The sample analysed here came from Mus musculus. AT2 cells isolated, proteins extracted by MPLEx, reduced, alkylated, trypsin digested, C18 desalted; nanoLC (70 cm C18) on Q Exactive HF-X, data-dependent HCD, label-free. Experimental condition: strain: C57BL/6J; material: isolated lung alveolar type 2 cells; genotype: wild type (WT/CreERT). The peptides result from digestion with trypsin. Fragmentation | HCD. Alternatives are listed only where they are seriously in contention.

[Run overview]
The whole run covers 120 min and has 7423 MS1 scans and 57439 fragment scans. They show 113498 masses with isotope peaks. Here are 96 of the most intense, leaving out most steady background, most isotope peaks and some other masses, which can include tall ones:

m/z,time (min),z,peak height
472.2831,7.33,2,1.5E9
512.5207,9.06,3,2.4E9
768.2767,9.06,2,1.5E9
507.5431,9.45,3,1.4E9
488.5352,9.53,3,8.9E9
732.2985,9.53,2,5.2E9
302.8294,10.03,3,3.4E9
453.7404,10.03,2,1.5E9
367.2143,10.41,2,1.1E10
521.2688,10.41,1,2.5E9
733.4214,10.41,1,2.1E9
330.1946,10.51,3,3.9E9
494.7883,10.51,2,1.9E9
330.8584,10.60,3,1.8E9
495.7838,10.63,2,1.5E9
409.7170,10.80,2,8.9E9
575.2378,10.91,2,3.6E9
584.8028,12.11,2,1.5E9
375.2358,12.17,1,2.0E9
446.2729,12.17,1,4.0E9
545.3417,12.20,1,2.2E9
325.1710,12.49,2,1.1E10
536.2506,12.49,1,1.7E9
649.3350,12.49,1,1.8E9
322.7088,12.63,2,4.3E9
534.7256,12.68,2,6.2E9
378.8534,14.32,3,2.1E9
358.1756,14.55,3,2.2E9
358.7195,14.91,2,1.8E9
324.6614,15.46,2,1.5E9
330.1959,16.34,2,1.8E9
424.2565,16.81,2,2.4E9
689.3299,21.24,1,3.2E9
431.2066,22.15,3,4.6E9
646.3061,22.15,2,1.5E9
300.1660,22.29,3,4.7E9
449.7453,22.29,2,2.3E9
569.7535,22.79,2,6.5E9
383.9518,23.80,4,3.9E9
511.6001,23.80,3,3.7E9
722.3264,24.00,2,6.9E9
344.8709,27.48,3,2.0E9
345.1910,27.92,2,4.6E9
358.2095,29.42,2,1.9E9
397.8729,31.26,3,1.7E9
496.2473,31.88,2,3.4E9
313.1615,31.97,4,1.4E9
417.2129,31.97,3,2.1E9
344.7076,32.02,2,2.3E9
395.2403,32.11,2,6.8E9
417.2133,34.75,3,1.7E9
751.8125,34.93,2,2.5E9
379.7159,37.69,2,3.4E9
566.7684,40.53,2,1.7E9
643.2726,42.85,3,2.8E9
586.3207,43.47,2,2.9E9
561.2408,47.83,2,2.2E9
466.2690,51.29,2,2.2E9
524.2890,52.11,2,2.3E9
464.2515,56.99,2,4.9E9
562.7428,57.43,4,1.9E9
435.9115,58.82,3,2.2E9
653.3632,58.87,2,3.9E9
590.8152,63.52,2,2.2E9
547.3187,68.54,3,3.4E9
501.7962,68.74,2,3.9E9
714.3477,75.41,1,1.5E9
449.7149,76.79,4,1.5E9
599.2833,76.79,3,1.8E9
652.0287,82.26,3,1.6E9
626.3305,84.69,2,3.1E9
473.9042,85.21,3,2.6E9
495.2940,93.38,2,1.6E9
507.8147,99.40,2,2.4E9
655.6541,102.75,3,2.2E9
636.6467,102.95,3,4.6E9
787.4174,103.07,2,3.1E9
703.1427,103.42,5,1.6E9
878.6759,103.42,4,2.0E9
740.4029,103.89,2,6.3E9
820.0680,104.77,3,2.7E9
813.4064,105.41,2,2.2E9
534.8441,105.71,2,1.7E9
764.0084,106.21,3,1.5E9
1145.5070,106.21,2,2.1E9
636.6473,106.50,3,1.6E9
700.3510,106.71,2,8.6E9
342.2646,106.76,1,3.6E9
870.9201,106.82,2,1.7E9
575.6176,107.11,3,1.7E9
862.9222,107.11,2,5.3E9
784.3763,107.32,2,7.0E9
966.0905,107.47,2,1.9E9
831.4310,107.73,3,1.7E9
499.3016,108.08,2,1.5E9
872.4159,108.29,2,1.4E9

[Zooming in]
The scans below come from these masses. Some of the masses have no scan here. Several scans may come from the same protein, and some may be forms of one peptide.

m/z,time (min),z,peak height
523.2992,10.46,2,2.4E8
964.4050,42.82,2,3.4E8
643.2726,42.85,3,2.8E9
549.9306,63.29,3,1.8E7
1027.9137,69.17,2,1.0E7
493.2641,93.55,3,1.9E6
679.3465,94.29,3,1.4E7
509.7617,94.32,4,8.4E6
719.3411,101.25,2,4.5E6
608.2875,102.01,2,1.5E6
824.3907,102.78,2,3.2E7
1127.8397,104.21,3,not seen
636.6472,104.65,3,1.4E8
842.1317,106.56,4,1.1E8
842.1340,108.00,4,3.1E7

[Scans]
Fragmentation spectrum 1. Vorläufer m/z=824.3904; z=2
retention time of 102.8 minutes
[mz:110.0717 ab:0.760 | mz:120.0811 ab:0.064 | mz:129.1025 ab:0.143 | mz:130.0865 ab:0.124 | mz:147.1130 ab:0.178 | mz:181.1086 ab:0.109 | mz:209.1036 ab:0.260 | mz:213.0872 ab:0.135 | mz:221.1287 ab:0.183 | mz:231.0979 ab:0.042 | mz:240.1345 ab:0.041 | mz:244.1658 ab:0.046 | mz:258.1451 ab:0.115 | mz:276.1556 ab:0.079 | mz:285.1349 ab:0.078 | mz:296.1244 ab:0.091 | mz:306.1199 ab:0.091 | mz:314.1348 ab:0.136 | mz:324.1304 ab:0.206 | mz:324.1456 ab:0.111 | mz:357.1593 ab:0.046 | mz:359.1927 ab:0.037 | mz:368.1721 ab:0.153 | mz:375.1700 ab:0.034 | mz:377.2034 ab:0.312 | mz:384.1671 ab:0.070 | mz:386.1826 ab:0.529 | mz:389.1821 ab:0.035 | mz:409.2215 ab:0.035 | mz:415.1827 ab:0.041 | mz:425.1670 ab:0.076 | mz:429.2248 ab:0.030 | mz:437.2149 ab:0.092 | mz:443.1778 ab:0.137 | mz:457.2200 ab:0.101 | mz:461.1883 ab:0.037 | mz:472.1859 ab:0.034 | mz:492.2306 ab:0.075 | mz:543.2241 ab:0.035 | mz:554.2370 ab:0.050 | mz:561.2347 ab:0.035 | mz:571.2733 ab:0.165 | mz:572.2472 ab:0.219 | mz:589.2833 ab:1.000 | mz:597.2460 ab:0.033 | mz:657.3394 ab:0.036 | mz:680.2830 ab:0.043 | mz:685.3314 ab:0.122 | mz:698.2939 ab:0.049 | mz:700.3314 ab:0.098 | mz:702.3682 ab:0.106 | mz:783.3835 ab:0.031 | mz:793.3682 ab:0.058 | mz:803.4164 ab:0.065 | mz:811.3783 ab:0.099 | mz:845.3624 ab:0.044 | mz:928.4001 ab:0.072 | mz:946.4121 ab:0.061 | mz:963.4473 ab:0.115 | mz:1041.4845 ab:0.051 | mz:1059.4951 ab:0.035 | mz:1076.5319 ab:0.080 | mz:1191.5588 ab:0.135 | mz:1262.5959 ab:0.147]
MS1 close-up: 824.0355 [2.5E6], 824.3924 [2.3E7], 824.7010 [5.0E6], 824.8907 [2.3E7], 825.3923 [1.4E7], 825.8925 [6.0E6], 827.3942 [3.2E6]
Candidate sequences:
1) TFHADIC[Carbamidomethyl]TLPDTEK (confidence 99%)
Fragment matches:
110.0717: immonium H
120.0811: immonium F
129.1025: y1-H2O+
130.0865: y1-NH3+
147.1130: y1+
181.1086: internal HA-CO
209.1036: internal HA
213.0872: internal PD
221.1287: a2+
231.0979: internal TE
258.1451: y2-H2O+
276.1556: y2+
285.1349: internal FH
296.1244: internal PDT-H2O
314.1348: internal PDT
324.1304: internal HAD
357.1593: internal IC[Carbamidomethyl]T-H2O
359.1927: y3-H2O+
368.1721: b3-H2O+
375.1700: internal IC[Carbamidomethyl]T
377.2034: y3+
386.1826: b3+
429.2248: a4+
437.2149: internal HADI
443.1778: internal PDTE
457.2200: b4+
492.2306: y4+
554.2370: b5-H2O+
571.2733: y5-H2O+
572.2472: b5+
589.2833: y5+
657.3394: a6+
685.3314: b6+
700.3314: y12++
702.3682: y6+
803.4164: y7+
845.3624: b7+
928.4001: b8-H2O+
946.4121: b8+
963.4473: y8+
1041.4845: b9-H2O+
1059.4951: b9+
1076.5319: y9+
1191.5588: y10+
1262.5959: y11+

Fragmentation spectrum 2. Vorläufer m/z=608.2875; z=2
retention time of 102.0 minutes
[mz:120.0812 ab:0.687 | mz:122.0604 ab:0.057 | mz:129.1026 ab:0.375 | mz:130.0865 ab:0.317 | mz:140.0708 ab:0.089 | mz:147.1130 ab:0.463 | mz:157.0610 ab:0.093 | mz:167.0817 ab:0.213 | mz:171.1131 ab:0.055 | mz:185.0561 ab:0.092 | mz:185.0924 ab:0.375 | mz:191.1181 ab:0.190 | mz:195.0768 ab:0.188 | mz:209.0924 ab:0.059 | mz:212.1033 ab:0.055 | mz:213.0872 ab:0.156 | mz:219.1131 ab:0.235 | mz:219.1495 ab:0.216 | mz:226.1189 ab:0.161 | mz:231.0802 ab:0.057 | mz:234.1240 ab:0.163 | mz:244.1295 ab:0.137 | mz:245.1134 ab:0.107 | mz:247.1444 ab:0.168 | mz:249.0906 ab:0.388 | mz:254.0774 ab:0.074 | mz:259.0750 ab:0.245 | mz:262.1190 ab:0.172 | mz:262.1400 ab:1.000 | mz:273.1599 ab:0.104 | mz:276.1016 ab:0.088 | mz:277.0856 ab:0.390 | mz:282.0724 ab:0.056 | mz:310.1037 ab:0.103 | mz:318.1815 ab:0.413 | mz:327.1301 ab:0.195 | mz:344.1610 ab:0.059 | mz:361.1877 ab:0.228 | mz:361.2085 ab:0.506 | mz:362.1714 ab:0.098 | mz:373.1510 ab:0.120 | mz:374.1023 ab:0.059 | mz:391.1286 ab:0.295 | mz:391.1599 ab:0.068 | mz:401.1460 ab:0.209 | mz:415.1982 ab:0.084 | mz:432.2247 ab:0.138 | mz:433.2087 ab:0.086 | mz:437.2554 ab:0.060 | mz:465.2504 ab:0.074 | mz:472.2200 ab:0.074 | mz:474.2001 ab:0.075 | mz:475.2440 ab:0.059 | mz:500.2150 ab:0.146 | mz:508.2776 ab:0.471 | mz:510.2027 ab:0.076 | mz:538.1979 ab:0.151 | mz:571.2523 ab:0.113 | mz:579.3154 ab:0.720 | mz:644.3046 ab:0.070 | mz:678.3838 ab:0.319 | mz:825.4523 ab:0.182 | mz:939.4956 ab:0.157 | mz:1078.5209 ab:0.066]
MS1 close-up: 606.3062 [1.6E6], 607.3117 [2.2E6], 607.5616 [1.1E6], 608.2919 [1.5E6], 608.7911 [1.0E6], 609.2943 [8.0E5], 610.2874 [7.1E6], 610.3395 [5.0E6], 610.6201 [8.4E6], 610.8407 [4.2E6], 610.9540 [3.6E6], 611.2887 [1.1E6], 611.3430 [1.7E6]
Candidate sequences:
1) M[Oxidation]ENFVAFVDK (confidence 90%)
Fragment matches:
120.0812: immonium F
129.1026: y1-H2O+
130.0865: y1-NH3+
147.1130: y1+
171.1131: internal VA
191.1181: internal AF-CO
213.0872: b2-CH4SO+
219.1131: internal AF
219.1495: internal FV-CO
234.1240: internal NF-CO
244.1295: y2-H2O+
245.1134: y2-NH3+
247.1444: internal FV
249.0906: a2+
259.0750: b2-H2O+
262.1190: internal NF
262.1400: y2+
277.0856: b2+
318.1815: internal FVA
327.1301: b3-CH4SO+
361.1877: internal NFV
361.2085: y3+
362.1714: internal FVD
373.1510: internal ENF-H2O
374.1023: b3-NH3+
391.1286: b3+
391.1599: internal ENF
432.2247: internal NFVA
433.2087: internal AFVD
465.2504: internal FVAF
474.2001: b4-CH4SO+
508.2776: y4+
510.2027: a4+
538.1979: b4+
579.3154: y5+
644.3046: b6-CH4SO+
678.3838: y6+
825.4523: y7+
939.4956: y8+

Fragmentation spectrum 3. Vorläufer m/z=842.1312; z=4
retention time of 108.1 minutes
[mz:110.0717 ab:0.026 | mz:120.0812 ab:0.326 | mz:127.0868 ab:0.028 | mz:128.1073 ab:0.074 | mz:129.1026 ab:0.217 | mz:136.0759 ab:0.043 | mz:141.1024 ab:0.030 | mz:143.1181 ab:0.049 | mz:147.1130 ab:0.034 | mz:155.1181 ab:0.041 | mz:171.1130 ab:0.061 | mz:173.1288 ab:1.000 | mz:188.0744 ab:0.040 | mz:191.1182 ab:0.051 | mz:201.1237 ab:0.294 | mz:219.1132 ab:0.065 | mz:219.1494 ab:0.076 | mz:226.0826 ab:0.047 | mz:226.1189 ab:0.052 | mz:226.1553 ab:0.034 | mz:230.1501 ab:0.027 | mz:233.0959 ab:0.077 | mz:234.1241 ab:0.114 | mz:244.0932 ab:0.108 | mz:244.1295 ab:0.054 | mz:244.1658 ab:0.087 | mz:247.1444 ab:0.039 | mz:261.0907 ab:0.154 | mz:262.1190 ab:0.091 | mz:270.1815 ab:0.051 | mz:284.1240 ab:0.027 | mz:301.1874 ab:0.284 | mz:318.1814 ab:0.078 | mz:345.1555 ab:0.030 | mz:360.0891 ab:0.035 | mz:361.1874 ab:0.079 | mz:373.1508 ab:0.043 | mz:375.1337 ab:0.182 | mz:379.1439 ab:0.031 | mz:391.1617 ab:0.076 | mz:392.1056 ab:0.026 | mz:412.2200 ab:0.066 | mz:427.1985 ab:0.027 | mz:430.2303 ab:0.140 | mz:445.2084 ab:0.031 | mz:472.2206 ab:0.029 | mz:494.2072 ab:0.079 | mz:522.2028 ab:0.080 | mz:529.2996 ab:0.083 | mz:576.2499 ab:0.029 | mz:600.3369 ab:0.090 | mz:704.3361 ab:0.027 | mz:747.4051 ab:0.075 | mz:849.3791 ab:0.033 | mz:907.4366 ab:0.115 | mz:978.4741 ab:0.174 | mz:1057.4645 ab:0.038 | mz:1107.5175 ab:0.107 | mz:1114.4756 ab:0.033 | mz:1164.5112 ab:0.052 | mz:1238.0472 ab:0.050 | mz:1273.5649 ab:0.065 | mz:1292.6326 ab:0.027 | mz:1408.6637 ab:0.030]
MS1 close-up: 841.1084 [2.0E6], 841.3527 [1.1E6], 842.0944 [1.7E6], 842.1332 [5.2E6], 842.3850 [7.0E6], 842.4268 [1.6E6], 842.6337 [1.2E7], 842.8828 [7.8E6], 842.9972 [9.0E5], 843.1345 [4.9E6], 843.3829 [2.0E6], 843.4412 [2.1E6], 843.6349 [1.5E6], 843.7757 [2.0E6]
Candidate sequences:
1) TVMENFVAFVDKC[Carbamidomethyl]C[Carbamidomethyl]AADDK[Carbamidomethyl]EAC[Carbamidomethyl]FAVEGPK (confidence 40%)
Fragment matches:
120.0812: immonium F
129.1026: y1-H2O+
143.1181: internal VA-CO
147.1130: y1+
171.1130: internal VA
173.1288: a2+
191.1182: internal AF-CO
201.1237: b2+
219.1132: internal AF
219.1494: internal FV-CO
226.0826: internal EN-H2O
226.1553: y2-H2O+
233.0959: internal ME-CO
234.1241: internal NF-CO
244.0932: internal EN
244.1295: internal DK
244.1658: y2+
247.1444: internal FV
261.0907: internal ME
262.1190: internal NF
284.1240: internal EGP
301.1874: y3+
318.1814: internal FVA
361.1874: internal NFV
373.1508: internal ENF-H2O
375.1337: internal MEN
379.1439: internal AC[Carbamidomethyl]F
391.1617: internal ENF
392.1056: internal C[Carbamidomethyl]C[Carbamidomethyl]A
412.2200: y4-H2O+
430.2303: y4+
522.2028: internal MENF
529.2996: y5+
600.3369: y6+
704.3361: y12++
747.4051: y7+
907.4366: y8+
978.4741: y9+
1107.5175: y10+
1114.4756: y19++
1292.6326: y11+

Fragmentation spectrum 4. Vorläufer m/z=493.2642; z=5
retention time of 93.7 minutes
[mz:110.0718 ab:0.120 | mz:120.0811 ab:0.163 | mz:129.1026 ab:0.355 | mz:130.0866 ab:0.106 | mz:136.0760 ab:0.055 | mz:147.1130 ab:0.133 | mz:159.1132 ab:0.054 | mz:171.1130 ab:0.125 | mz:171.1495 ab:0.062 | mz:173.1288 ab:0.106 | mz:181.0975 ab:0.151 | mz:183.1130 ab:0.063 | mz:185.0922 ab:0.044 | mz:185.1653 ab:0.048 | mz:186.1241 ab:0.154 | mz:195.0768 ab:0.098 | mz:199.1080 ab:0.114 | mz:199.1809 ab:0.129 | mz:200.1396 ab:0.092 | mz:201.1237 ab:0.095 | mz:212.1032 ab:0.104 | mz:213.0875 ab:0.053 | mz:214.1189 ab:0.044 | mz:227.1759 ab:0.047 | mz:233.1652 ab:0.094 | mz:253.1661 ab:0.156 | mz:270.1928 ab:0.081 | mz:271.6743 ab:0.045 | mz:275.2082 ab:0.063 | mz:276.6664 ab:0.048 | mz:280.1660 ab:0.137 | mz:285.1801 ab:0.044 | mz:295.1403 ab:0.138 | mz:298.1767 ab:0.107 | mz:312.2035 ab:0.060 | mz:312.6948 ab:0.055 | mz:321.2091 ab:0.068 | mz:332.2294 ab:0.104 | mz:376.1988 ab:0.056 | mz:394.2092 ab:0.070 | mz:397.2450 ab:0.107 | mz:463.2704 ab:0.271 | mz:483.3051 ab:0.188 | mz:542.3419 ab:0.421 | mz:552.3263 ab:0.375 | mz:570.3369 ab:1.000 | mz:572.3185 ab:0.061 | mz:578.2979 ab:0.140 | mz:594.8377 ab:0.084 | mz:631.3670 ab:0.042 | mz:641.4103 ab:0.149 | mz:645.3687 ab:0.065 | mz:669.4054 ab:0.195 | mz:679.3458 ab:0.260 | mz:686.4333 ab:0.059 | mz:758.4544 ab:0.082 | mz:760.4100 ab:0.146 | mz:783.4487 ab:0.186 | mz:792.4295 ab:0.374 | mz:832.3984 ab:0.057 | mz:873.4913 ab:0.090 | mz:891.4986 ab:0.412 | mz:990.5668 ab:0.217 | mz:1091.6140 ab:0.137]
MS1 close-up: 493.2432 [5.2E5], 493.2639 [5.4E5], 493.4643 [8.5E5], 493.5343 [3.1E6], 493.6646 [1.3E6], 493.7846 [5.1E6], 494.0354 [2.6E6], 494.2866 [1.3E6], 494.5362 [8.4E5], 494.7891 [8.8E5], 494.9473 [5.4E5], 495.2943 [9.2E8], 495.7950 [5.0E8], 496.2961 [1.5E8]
Candidate sequences:
1) LFTFHADIC[Carbamidomethyl]TLPDTEKQIK[Carbamidomethyl]K (confidence 20%)
2) LFTFHADIC[Carbamidomethyl]TLPDTEK[Carbamidomethyl]QIKK (confidence 15%)
Same sequence; the site is what is uncertain.
Fragment matches, taking the likeliest candidate:
110.0718: immonium H
120.0811: immonium F
129.1026: y1-H2O+
130.0866: y1-NH3+
147.1130: y1+
233.1652: a2+
332.2294: y2+
572.3185: y9++
832.3984: b7+

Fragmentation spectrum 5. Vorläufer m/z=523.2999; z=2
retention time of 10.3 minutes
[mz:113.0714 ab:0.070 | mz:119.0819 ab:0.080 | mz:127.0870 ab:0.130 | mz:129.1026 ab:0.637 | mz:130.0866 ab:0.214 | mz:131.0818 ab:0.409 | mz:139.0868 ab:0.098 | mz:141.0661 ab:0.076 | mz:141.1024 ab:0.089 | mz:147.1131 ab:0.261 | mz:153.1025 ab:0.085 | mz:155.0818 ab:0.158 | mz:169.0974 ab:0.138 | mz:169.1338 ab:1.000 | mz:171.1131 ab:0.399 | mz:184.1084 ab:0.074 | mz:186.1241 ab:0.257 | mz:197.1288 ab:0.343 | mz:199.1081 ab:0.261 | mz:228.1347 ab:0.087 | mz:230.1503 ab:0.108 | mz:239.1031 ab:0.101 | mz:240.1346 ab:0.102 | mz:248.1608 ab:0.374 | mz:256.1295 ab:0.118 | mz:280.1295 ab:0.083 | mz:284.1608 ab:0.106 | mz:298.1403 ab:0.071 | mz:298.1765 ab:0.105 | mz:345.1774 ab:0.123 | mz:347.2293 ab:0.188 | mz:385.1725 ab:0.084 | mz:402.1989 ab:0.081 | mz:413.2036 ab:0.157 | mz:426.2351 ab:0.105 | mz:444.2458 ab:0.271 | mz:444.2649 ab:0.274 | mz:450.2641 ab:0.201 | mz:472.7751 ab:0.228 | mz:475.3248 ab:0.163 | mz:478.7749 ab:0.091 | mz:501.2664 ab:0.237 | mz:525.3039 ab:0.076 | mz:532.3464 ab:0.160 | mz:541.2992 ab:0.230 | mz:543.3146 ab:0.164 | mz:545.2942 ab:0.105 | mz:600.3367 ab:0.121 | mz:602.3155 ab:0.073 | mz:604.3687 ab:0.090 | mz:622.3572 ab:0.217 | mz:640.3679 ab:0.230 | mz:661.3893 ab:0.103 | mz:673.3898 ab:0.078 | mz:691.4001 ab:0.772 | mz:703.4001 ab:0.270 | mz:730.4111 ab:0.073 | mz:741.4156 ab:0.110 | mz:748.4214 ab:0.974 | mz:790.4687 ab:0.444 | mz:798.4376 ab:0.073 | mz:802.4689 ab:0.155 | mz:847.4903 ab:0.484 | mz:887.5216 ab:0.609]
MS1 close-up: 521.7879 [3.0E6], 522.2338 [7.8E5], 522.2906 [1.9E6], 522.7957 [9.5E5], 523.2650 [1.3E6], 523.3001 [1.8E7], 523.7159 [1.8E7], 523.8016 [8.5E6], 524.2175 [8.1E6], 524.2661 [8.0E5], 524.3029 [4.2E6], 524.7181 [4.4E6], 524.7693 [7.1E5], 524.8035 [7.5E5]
Candidate sequences:
1) [Carbamidomethyl]-TPVSEKVTK (confidence 60%)
2) TPVSEK[Carbamidomethyl]VTK (confidence 15%)
Same sequence; the site is what is uncertain.
Fragment matches, taking the likeliest candidate:
129.1026: y1-H2O+
130.0866: y1-NH3+
131.0818: a1+
147.1131: y1+
228.1347: a2+
230.1503: y2-H2O+
248.1608: y2+
256.1295: b2+
284.1608: internal PVS
345.1774: internal SEK
347.2293: y3+
413.2036: internal PVSE
444.2458: internal VSEK
444.2649: y8++
475.3248: y4+
541.2992: internal PVSEK
604.3687: y5+
640.3679: internal PVSEKV
673.3898: y6-H2O+
691.4001: y6+
790.4687: y7+
798.4376: b7+
887.5216: y8+

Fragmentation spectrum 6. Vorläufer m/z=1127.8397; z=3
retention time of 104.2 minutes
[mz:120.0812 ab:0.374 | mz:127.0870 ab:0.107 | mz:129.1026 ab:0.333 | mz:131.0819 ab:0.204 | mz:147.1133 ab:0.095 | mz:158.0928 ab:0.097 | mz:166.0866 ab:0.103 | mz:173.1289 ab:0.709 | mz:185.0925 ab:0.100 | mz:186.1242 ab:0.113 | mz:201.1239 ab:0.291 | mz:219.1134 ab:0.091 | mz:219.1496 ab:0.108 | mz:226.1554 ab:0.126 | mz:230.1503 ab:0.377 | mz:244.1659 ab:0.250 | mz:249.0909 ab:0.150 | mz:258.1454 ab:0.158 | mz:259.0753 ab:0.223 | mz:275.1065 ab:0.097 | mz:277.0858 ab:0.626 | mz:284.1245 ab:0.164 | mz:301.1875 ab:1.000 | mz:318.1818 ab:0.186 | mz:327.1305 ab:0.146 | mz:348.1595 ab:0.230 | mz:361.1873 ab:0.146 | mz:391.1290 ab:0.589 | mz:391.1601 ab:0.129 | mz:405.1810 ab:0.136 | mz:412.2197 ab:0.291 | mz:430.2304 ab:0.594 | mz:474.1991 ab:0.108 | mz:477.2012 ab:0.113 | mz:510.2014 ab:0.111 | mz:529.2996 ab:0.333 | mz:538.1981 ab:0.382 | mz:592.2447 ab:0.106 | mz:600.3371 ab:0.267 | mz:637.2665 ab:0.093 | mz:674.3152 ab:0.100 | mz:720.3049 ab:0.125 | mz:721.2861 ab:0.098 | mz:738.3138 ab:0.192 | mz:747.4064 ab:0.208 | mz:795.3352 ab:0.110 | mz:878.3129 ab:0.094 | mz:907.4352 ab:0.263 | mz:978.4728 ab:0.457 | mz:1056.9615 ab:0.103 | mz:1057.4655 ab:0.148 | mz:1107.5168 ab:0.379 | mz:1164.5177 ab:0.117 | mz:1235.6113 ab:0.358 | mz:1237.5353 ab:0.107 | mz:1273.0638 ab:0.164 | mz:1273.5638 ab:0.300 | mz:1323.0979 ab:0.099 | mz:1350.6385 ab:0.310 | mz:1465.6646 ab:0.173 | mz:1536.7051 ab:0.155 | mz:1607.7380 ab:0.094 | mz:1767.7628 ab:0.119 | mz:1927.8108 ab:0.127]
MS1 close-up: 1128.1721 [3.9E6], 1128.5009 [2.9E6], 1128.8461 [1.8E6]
Candidate sequences:
1) TVM[Oxidation]ENFVAFVDK[Carbamidomethyl]C[Carbamidomethyl]C[Carbamidomethyl]AADDKEAC[Carbamidomethyl]FAVEGPK (confidence 90%)
Fragment matches:
120.0812: immonium F
129.1026: y1-H2O+
147.1133: y1+
173.1289: a2+
201.1239: b2+
219.1134: internal AF
226.1554: y2-H2O+
230.1503: internal KE-CO
244.1659: y2+
249.0909: internal M[Oxidation]E-CO
258.1454: internal KE
259.0753: internal M[Oxidation]E-H2O
277.0858: internal M[Oxidation]E
284.1245: internal EGP
301.1875: y3+
318.1818: internal FVA
348.1595: b3+
361.1873: internal NFV
391.1290: internal M[Oxidation]EN
391.1601: internal ENF
412.2197: y4-H2O+
430.2304: y4+
477.2012: b4+
529.2996: y5+
538.1981: internal M[Oxidation]ENF
600.3371: y6+
674.3152: b6-CH4SO+
720.3049: b6-H2O+
721.2861: b6-NH3+
738.3138: b6+
747.4064: y7+
907.4352: y8+
978.4728: y9+
1056.9615: y18++
1057.4655: y18++ isotope
1107.5168: y10+
1235.6113: y11+
1237.5353: y21++
1273.0638: y22++
1273.5638: y22++ isotope
1350.6385: y12+
1465.6646: y13+
1536.7051: y14+
1607.7380: y15+
1767.7628: y16+
1927.8108: y17+

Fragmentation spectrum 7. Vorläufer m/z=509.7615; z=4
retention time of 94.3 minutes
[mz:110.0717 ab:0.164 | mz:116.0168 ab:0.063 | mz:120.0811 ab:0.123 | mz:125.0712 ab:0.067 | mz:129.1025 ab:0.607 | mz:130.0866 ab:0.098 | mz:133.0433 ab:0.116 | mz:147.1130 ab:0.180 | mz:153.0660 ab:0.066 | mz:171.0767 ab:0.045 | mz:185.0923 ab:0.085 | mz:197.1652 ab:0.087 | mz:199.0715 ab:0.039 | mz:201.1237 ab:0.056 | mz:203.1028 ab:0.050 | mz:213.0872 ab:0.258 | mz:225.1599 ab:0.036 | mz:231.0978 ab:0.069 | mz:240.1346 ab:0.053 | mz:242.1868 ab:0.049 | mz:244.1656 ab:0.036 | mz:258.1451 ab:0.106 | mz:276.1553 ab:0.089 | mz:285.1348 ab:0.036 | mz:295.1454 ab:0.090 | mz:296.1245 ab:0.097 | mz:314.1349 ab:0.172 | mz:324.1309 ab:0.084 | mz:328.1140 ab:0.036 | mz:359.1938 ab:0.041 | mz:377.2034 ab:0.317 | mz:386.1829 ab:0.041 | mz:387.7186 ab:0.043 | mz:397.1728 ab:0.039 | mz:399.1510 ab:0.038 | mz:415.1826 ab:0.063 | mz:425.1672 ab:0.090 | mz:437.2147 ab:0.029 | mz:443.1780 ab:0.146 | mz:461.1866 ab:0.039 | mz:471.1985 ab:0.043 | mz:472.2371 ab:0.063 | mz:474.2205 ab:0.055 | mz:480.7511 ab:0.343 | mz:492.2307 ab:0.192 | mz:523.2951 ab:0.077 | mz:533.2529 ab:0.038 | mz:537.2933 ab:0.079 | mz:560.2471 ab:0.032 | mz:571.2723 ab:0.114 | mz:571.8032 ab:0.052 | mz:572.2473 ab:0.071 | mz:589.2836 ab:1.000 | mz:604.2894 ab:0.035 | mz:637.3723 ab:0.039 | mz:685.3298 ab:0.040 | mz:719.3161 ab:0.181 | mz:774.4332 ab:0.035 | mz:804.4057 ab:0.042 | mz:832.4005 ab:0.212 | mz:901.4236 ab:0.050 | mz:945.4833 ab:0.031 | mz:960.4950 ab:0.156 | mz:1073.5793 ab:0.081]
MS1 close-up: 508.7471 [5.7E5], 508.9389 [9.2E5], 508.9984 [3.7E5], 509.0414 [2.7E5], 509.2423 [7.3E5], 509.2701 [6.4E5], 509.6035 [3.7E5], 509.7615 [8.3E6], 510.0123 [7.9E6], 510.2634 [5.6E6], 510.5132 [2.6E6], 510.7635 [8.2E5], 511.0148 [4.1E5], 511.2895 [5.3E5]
Relative to scan 1, the neutral mass is about 388.25 Da heavier. Recurring here: scan 1's y1+, y2+, y3+, y4+ and y5+. Shifted by that mass: that scan's b3+ to 774.4332 (b6+ here), b5+ to 960.4950 (b8+ here), b6+ to 1073.5793 (b9+ here).
Candidate sequences:
1) KLFTFHADIC[Carbamidomethyl]TLPDTEK (confidence 99%)
Fragment matches:
110.0717: immonium H
120.0811: immonium F
129.1025: y1-H2O+
130.0866: y1-NH3+
133.0433: immonium C(cam)
147.1130: y1+
185.0923: internal PD-CO
203.1028: internal TE-CO
213.0872: internal PD
225.1599: b2-NH3+
231.0978: internal TE
242.1868: b2+
258.1451: y2-H2O+
276.1553: y2+
285.1348: internal FH
295.1454: y5++
296.1245: internal PDT-H2O
314.1349: internal PDT
324.1309: internal HAD
359.1938: y3-H2O+
377.2034: y3+
386.1829: internal TFH
387.7186: b6++
437.2147: internal HADI
443.1780: internal PDTE
471.1985: internal FHAD
472.2371: b8-NH3++
474.2205: y4-H2O+
480.7511: b8++
492.2307: y4+
533.2529: internal FTFH
537.2933: b9++
571.2723: y5-H2O+
589.2836: y5+
637.3723: b5+
774.4332: b6+
960.4950: b8+
1073.5793: b9+

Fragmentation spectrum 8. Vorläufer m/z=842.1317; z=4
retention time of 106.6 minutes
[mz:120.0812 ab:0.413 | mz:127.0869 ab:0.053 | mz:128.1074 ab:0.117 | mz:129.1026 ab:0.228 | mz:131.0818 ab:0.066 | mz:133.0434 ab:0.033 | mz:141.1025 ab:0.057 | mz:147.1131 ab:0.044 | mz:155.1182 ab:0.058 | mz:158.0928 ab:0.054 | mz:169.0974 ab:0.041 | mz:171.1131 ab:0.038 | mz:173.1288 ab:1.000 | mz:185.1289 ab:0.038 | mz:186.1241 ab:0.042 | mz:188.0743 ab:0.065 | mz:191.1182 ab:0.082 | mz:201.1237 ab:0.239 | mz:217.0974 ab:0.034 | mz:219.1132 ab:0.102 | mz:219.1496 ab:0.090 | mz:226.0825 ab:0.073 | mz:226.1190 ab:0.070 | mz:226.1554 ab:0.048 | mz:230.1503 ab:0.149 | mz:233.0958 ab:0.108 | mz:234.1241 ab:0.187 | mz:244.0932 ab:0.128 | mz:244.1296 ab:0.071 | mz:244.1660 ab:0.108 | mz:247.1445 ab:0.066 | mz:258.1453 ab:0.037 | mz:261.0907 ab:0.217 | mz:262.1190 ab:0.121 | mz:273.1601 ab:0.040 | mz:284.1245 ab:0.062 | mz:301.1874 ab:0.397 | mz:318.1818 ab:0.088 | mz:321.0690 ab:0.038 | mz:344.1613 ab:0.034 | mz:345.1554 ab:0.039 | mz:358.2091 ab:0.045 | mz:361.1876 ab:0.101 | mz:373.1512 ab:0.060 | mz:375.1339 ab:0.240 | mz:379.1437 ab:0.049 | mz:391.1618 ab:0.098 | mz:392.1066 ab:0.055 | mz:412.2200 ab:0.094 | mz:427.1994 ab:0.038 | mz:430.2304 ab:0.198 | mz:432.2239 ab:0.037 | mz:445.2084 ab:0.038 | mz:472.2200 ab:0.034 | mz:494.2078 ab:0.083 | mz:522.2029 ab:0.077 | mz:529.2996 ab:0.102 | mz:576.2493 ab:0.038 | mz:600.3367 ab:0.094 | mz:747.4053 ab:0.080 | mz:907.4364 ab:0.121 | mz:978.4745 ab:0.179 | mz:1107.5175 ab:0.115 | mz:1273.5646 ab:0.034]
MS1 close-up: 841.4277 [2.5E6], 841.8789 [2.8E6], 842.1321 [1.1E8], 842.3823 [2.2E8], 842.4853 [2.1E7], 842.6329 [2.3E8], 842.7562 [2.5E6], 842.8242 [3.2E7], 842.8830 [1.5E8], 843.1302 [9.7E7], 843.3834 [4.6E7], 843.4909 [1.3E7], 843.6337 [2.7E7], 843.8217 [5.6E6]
Candidate sequences:
1) TVMENFVAFVDKC[Carbamidomethyl]C[Carbamidomethyl]AADDK[Carbamidomethyl]EAC[Carbamidomethyl]FAVEGPK (confidence 15%)
2) TVMENFVAFVDK[Carbamidomethyl]C[Carbamidomethyl]C[Carbamidomethyl]AADDKEAC[Carbamidomethyl]FAVEGPK (confidence 15%)
Same sequence; the site is what is uncertain.
Fragment matches, taking the likeliest candidate:
120.0812: immonium F
129.1026: y1-H2O+
133.0434: immonium C(cam)
147.1131: y1+
171.1131: internal VA
173.1288: a2+
191.1182: internal AF-CO
201.1237: b2+
219.1132: internal AF
219.1496: internal FV-CO
226.0825: internal EN-H2O
226.1554: y2-H2O+
233.0958: internal ME-CO
234.1241: internal NF-CO
244.0932: internal EN
244.1296: internal DK
244.1660: y2+
247.1445: internal FV
261.0907: internal ME
262.1190: internal NF
284.1245: internal EGP
301.1874: y3+
318.1818: internal FVA
321.0690: internal C[Carbamidomethyl]C[Carbamidomethyl]
361.1876: internal NFV
373.1512: internal ENF-H2O
375.1339: internal MEN
379.1437: internal AC[Carbamidomethyl]F
391.1618: internal ENF
392.1066: internal C[Carbamidomethyl]C[Carbamidomethyl]A
412.2200: y4-H2O+
430.2304: y4+
432.2239: internal NFVA
522.2029: internal MENF
529.2996: y5+
600.3367: y6+
747.4053: y7+
907.4364: y8+
978.4745: y9+
1107.5175: y10+

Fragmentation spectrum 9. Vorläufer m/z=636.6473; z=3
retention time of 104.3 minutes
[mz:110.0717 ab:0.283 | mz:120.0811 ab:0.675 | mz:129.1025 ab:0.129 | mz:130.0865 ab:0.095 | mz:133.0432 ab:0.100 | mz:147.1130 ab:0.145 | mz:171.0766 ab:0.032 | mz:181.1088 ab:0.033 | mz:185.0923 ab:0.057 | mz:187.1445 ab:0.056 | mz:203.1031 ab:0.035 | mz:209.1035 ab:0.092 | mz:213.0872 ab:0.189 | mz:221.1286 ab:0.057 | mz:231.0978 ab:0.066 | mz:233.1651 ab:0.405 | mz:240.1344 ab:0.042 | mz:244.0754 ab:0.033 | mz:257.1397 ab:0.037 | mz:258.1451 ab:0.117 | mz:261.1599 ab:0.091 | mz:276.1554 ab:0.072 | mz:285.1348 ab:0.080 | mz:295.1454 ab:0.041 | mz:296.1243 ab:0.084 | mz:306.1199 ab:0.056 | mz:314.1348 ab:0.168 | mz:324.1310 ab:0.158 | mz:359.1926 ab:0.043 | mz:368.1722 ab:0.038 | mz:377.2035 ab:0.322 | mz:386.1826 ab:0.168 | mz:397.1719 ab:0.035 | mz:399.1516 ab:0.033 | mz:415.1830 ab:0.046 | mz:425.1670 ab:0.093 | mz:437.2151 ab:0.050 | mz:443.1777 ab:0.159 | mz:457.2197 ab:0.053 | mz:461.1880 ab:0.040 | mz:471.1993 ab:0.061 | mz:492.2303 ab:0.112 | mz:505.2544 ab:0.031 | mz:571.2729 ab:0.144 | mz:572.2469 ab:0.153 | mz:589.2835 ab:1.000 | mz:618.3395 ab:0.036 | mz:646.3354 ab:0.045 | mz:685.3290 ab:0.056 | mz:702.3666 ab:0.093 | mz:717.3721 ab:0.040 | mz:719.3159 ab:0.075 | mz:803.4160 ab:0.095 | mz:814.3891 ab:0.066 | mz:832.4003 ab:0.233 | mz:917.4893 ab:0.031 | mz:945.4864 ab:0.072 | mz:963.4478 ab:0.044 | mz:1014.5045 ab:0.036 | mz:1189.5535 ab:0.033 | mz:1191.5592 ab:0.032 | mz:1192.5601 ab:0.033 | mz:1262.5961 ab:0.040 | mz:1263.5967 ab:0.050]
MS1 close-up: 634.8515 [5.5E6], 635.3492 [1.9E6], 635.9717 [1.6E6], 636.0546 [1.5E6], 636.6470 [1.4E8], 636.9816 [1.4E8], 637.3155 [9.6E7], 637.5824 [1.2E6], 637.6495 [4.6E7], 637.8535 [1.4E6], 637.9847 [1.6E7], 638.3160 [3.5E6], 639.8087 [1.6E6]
Relative to scan 7, this peptide measures about 128.10 Da lighter. The peaks in common include scan 7's y1+, y2+, y3+, y4+, y5+ and y5++. Shifted by that mass: scan 7's b6+ to 646.3354 (b5+ here), b8+ to 832.4003 (b7+ here), b9+ to 945.4864 (b8+ here).
Candidate sequences:
1) LFTFHADIC[Carbamidomethyl]TLPDTEK (confidence 99%)
Fragment matches:
110.0717: immonium H
120.0811: immonium F
129.1025: y1-H2O+
130.0865: y1-NH3+
133.0432: immonium C(cam)
147.1130: y1+
181.1088: internal HA-CO
185.0923: internal PD-CO
203.1031: internal TE-CO
209.1035: internal HA
213.0872: internal PD
231.0978: internal TE
233.1651: a2+
257.1397: internal FH-CO
258.1451: y2-H2O+
261.1599: b2+
276.1554: y2+
285.1348: internal FH
295.1454: y5++
296.1243: internal PDT-H2O
314.1348: internal PDT
324.1310: internal HAD
359.1926: b6++
368.1722: internal TFH-H2O
377.2035: y3+
386.1826: internal TFH
437.2151: internal HADI
443.1777: internal PDTE
457.2197: internal TFHA
471.1993: internal FHAD
492.2303: y4+
571.2729: y5-H2O+
589.2835: y5+
618.3395: a5+
646.3354: b5+
702.3666: y6+
717.3721: b6+
803.4160: y7+
814.3891: b7-H2O+
832.4003: b7+
917.4893: a8+
945.4864: b8+
963.4478: y8+
1191.5592: y10+
1192.5601: y10+ isotope
1262.5961: y11+
1263.5967: y11+ isotope

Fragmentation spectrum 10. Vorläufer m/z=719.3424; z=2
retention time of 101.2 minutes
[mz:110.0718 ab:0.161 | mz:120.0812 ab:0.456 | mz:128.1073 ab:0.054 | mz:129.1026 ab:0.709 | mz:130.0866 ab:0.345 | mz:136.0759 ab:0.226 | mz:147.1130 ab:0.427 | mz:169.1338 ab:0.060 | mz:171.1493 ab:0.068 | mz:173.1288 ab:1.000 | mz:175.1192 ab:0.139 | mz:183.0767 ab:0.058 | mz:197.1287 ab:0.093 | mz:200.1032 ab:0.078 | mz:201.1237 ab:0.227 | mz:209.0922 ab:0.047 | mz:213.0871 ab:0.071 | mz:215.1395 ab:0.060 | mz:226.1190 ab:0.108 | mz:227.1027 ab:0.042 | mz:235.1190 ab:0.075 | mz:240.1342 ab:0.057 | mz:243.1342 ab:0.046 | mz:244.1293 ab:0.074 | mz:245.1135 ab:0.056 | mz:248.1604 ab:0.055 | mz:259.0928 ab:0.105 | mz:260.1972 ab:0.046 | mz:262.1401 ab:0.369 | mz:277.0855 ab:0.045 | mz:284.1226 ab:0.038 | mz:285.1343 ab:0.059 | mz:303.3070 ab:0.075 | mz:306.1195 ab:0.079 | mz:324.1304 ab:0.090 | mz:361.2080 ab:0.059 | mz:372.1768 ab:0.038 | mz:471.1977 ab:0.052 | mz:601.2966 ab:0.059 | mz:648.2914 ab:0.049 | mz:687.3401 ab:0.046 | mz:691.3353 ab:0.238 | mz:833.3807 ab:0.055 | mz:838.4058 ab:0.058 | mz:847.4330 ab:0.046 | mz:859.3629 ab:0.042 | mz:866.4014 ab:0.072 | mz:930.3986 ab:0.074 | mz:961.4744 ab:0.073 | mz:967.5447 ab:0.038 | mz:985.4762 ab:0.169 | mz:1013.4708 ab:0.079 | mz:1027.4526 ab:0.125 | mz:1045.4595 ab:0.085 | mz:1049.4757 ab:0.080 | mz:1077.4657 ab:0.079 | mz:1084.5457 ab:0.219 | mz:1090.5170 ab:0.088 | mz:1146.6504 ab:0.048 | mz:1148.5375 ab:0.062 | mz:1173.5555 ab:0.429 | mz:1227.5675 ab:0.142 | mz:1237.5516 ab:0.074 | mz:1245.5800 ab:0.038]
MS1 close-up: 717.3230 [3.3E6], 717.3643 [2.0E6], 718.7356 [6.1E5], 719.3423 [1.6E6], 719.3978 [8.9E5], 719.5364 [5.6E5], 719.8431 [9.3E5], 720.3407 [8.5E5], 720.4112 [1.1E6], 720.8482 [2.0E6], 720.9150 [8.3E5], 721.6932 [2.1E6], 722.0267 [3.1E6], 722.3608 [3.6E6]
Candidate sequences: no peptide assigned

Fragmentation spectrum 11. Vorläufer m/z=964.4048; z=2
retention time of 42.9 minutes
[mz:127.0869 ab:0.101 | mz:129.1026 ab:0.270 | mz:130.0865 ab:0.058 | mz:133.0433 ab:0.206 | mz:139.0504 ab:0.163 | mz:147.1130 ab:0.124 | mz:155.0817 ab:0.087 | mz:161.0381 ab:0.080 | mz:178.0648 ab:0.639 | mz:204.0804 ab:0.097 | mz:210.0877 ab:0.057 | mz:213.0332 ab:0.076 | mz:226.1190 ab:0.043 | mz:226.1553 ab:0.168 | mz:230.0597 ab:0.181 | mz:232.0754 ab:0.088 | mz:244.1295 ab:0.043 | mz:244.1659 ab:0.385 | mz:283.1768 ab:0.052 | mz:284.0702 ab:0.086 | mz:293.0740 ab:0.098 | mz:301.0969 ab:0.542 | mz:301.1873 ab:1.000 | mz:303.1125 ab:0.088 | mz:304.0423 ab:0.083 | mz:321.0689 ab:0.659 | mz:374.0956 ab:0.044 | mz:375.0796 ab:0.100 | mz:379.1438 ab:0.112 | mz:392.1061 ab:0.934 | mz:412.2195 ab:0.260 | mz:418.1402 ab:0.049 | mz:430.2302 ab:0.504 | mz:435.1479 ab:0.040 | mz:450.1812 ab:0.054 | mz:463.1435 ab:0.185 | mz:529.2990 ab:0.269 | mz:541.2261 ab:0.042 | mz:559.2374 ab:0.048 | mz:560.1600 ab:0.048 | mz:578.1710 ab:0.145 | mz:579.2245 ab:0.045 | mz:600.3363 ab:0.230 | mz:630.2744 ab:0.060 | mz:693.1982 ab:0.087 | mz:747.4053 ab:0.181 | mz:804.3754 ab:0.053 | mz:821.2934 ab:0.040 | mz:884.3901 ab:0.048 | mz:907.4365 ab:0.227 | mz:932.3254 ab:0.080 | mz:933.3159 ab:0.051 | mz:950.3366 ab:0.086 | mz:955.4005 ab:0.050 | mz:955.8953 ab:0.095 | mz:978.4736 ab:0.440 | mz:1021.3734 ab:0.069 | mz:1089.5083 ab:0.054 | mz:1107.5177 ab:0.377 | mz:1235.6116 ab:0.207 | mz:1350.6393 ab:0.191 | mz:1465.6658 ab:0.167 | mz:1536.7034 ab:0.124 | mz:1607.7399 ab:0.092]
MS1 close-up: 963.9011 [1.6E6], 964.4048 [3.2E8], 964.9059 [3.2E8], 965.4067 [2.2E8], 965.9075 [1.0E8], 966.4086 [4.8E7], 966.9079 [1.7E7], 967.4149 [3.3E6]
Relative to scan 6, this peptide measures about 1453.70 Da lighter. Recurring here: that scan's y8+, y9+, y10+, y11+, y12+, y13+, y14+ and y15+.
Candidate sequences:
1) C[Carbamidomethyl]C[Carbamidomethyl]AADDKEAC[Carbamidomethyl]FAVEGPK (confidence 99%)
Fragment matches:
127.0869: internal GP-CO
129.1026: y1-H2O+
130.0865: y1-NH3+
133.0433: a1+
147.1130: y1+
155.0817: internal GP
204.0804: internal C[Carbamidomethyl]A-CO
226.1553: y2-H2O+
232.0754: internal C[Carbamidomethyl]A
244.1295: internal DK
244.1659: y2+
283.1768: y3-H2O+
293.0740: a2+
301.1873: y3+
303.1125: internal C[Carbamidomethyl]AA
321.0689: b2+
374.0956: b3-H2O+
379.1438: internal AC[Carbamidomethyl]F
392.1061: b3+
412.2195: y4-H2O+
418.1402: internal C[Carbamidomethyl]AAD
430.2302: y4+
435.1479: a4+
450.1812: internal AC[Carbamidomethyl]FA
463.1435: b4+
529.2990: y5+
560.1600: b5-H2O+
578.1710: b5+
600.3363: y6+
693.1982: b6+
747.4053: y7+
804.3754: y15++
821.2934: b7+
884.3901: y16++
907.4365: y8+
932.3254: b8-H2O+
933.3159: b8-NH3+
950.3366: b8+
955.4005: prec-H2O++
955.8953: prec-NH3++
978.4736: y9+
1021.3734: b9+
1089.5083: y10-H2O+
1107.5177: y10+
1235.6116: y11+
1350.6393: y12+
1465.6658: y13+
1536.7034: y14+
1607.7399: y15+

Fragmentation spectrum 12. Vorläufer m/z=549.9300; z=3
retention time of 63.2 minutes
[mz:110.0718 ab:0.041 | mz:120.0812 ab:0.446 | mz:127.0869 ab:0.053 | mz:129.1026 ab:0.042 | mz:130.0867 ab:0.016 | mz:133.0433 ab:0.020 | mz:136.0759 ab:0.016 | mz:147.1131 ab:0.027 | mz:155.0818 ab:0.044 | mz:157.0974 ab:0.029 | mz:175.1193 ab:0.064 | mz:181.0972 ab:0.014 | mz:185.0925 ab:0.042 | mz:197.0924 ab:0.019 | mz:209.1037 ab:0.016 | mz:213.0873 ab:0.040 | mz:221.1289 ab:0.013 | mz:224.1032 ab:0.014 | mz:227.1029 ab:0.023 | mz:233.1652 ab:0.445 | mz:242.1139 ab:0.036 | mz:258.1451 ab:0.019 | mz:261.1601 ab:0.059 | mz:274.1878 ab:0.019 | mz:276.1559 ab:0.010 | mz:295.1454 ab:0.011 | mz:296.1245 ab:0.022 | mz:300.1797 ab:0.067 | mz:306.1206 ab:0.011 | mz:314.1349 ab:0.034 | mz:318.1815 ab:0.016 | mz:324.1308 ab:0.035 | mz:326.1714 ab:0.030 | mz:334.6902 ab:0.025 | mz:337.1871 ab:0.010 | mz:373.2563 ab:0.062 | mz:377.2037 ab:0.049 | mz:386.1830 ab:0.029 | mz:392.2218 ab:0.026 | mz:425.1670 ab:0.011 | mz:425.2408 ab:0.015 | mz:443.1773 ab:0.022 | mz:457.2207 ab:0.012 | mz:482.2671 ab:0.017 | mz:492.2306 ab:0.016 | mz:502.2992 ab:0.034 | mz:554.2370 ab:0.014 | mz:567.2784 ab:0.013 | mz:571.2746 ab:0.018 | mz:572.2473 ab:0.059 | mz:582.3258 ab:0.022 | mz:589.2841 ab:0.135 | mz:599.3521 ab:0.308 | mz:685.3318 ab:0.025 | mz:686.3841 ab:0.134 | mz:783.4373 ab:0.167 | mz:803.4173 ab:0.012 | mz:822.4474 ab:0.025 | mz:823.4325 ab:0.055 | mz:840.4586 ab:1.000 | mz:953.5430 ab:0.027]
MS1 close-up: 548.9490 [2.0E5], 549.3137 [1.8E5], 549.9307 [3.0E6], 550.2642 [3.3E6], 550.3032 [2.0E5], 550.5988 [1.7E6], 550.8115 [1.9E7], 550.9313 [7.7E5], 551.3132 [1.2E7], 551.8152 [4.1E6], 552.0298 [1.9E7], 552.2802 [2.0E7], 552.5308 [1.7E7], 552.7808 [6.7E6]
The same neutral mass as scan 1, at another charge, but 40 min earlier. Recurring here: scan 1's b5+, b6+, y1+, y2+, y3+, y4+, y5+ and y7+.
Candidate sequences:
1) TFHADIC[Carbamidomethyl]TLPDTEK (confidence 99%)
Fragment matches:
110.0718: immonium H
120.0812: immonium F
129.1026: y1-H2O+
130.0867: y1-NH3+
133.0433: immonium C(cam)
147.1131: y1+
221.1289: a2+
258.1451: y2-H2O+
276.1559: y2+
295.1454: y5++
296.1245: internal PDT-H2O
314.1349: internal PDT
324.1308: internal HAD
326.1714: internal LPD
377.2037: y3+
386.1830: b3+
443.1773: internal PDTE
457.2207: b4+
492.2306: y4+
554.2370: b5-H2O+
571.2746: y5-H2O+
572.2473: b5+
589.2841: y5+
685.3318: b6+
803.4173: y7+

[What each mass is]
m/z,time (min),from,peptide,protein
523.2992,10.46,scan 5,[Carbamidomethyl]-TPVSEKVTK (uncertain),"ALB of Bos taurus, a contaminant, if the peptide is right"
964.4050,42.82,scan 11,C[Carbamidomethyl]C[Carbamidomethyl]AADDKEAC[Carbamidomethyl]FAVEGPK,"ALB of Bos taurus, a contaminant"
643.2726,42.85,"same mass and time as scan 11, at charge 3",C[Carbamidomethyl]C[Carbamidomethyl]AADDKEAC[Carbamidomethyl]FAVEGPK,"ALB of Bos taurus, a contaminant"
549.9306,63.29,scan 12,TFHADIC[Carbamidomethyl]TLPDTEK,"ALB of Bos taurus, a contaminant"
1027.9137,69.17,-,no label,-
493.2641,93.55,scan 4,LFTFHADIC[Carbamidomethyl]TLPDTEKQIK[Carbamidomethyl]K (only a guess),"ALB of Bos taurus, a contaminant, if the peptide is right"
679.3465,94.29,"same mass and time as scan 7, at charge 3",KLFTFHADIC[Carbamidomethyl]TLPDTEK,"ALB of Bos taurus, a contaminant"
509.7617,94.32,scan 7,KLFTFHADIC[Carbamidomethyl]TLPDTEK,"ALB of Bos taurus, a contaminant"
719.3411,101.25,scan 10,no label,-
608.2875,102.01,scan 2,M[Oxidation]ENFVAFVDK,"ALB of Bos taurus, a contaminant"
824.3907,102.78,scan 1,TFHADIC[Carbamidomethyl]TLPDTEK,"ALB of Bos taurus, a contaminant"
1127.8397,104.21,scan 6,TVM[Oxidation]ENFVAFVDK[Carbamidomethyl]C[Carbamidomethyl]C[Carbamidomethyl]AADDKEAC[Carbamidomethyl]FAVEGPK,"ALB of Bos taurus, a contaminant"
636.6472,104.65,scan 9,LFTFHADIC[Carbamidomethyl]TLPDTEK,"ALB of Bos taurus, a contaminant"
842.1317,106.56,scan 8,TVMENFVAFVDKC[Carbamidomethyl]C[Carbamidomethyl]AADDK[Carbamidomethyl]EAC[Carbamidomethyl]FAVEGPK (only a guess),"ALB of Bos taurus, a contaminant, if the peptide is right"
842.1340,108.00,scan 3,TVMENFVAFVDKC[Carbamidomethyl]C[Carbamidomethyl]AADDK[Carbamidomethyl]EAC[Carbamidomethyl]FAVEGPK (only a guess),"ALB of Bos taurus, a contaminant, if the peptide is right"

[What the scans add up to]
- Scans 1, 2, 6, 7, 9, 11 and 12: 6 peptides of Albumin (ALB, P02769, Bos taurus), a common contaminant. These scans cover residues 528-544 and 569-597 of its 607 residues. Scans 3, 4, 5 and 8 may belong here too.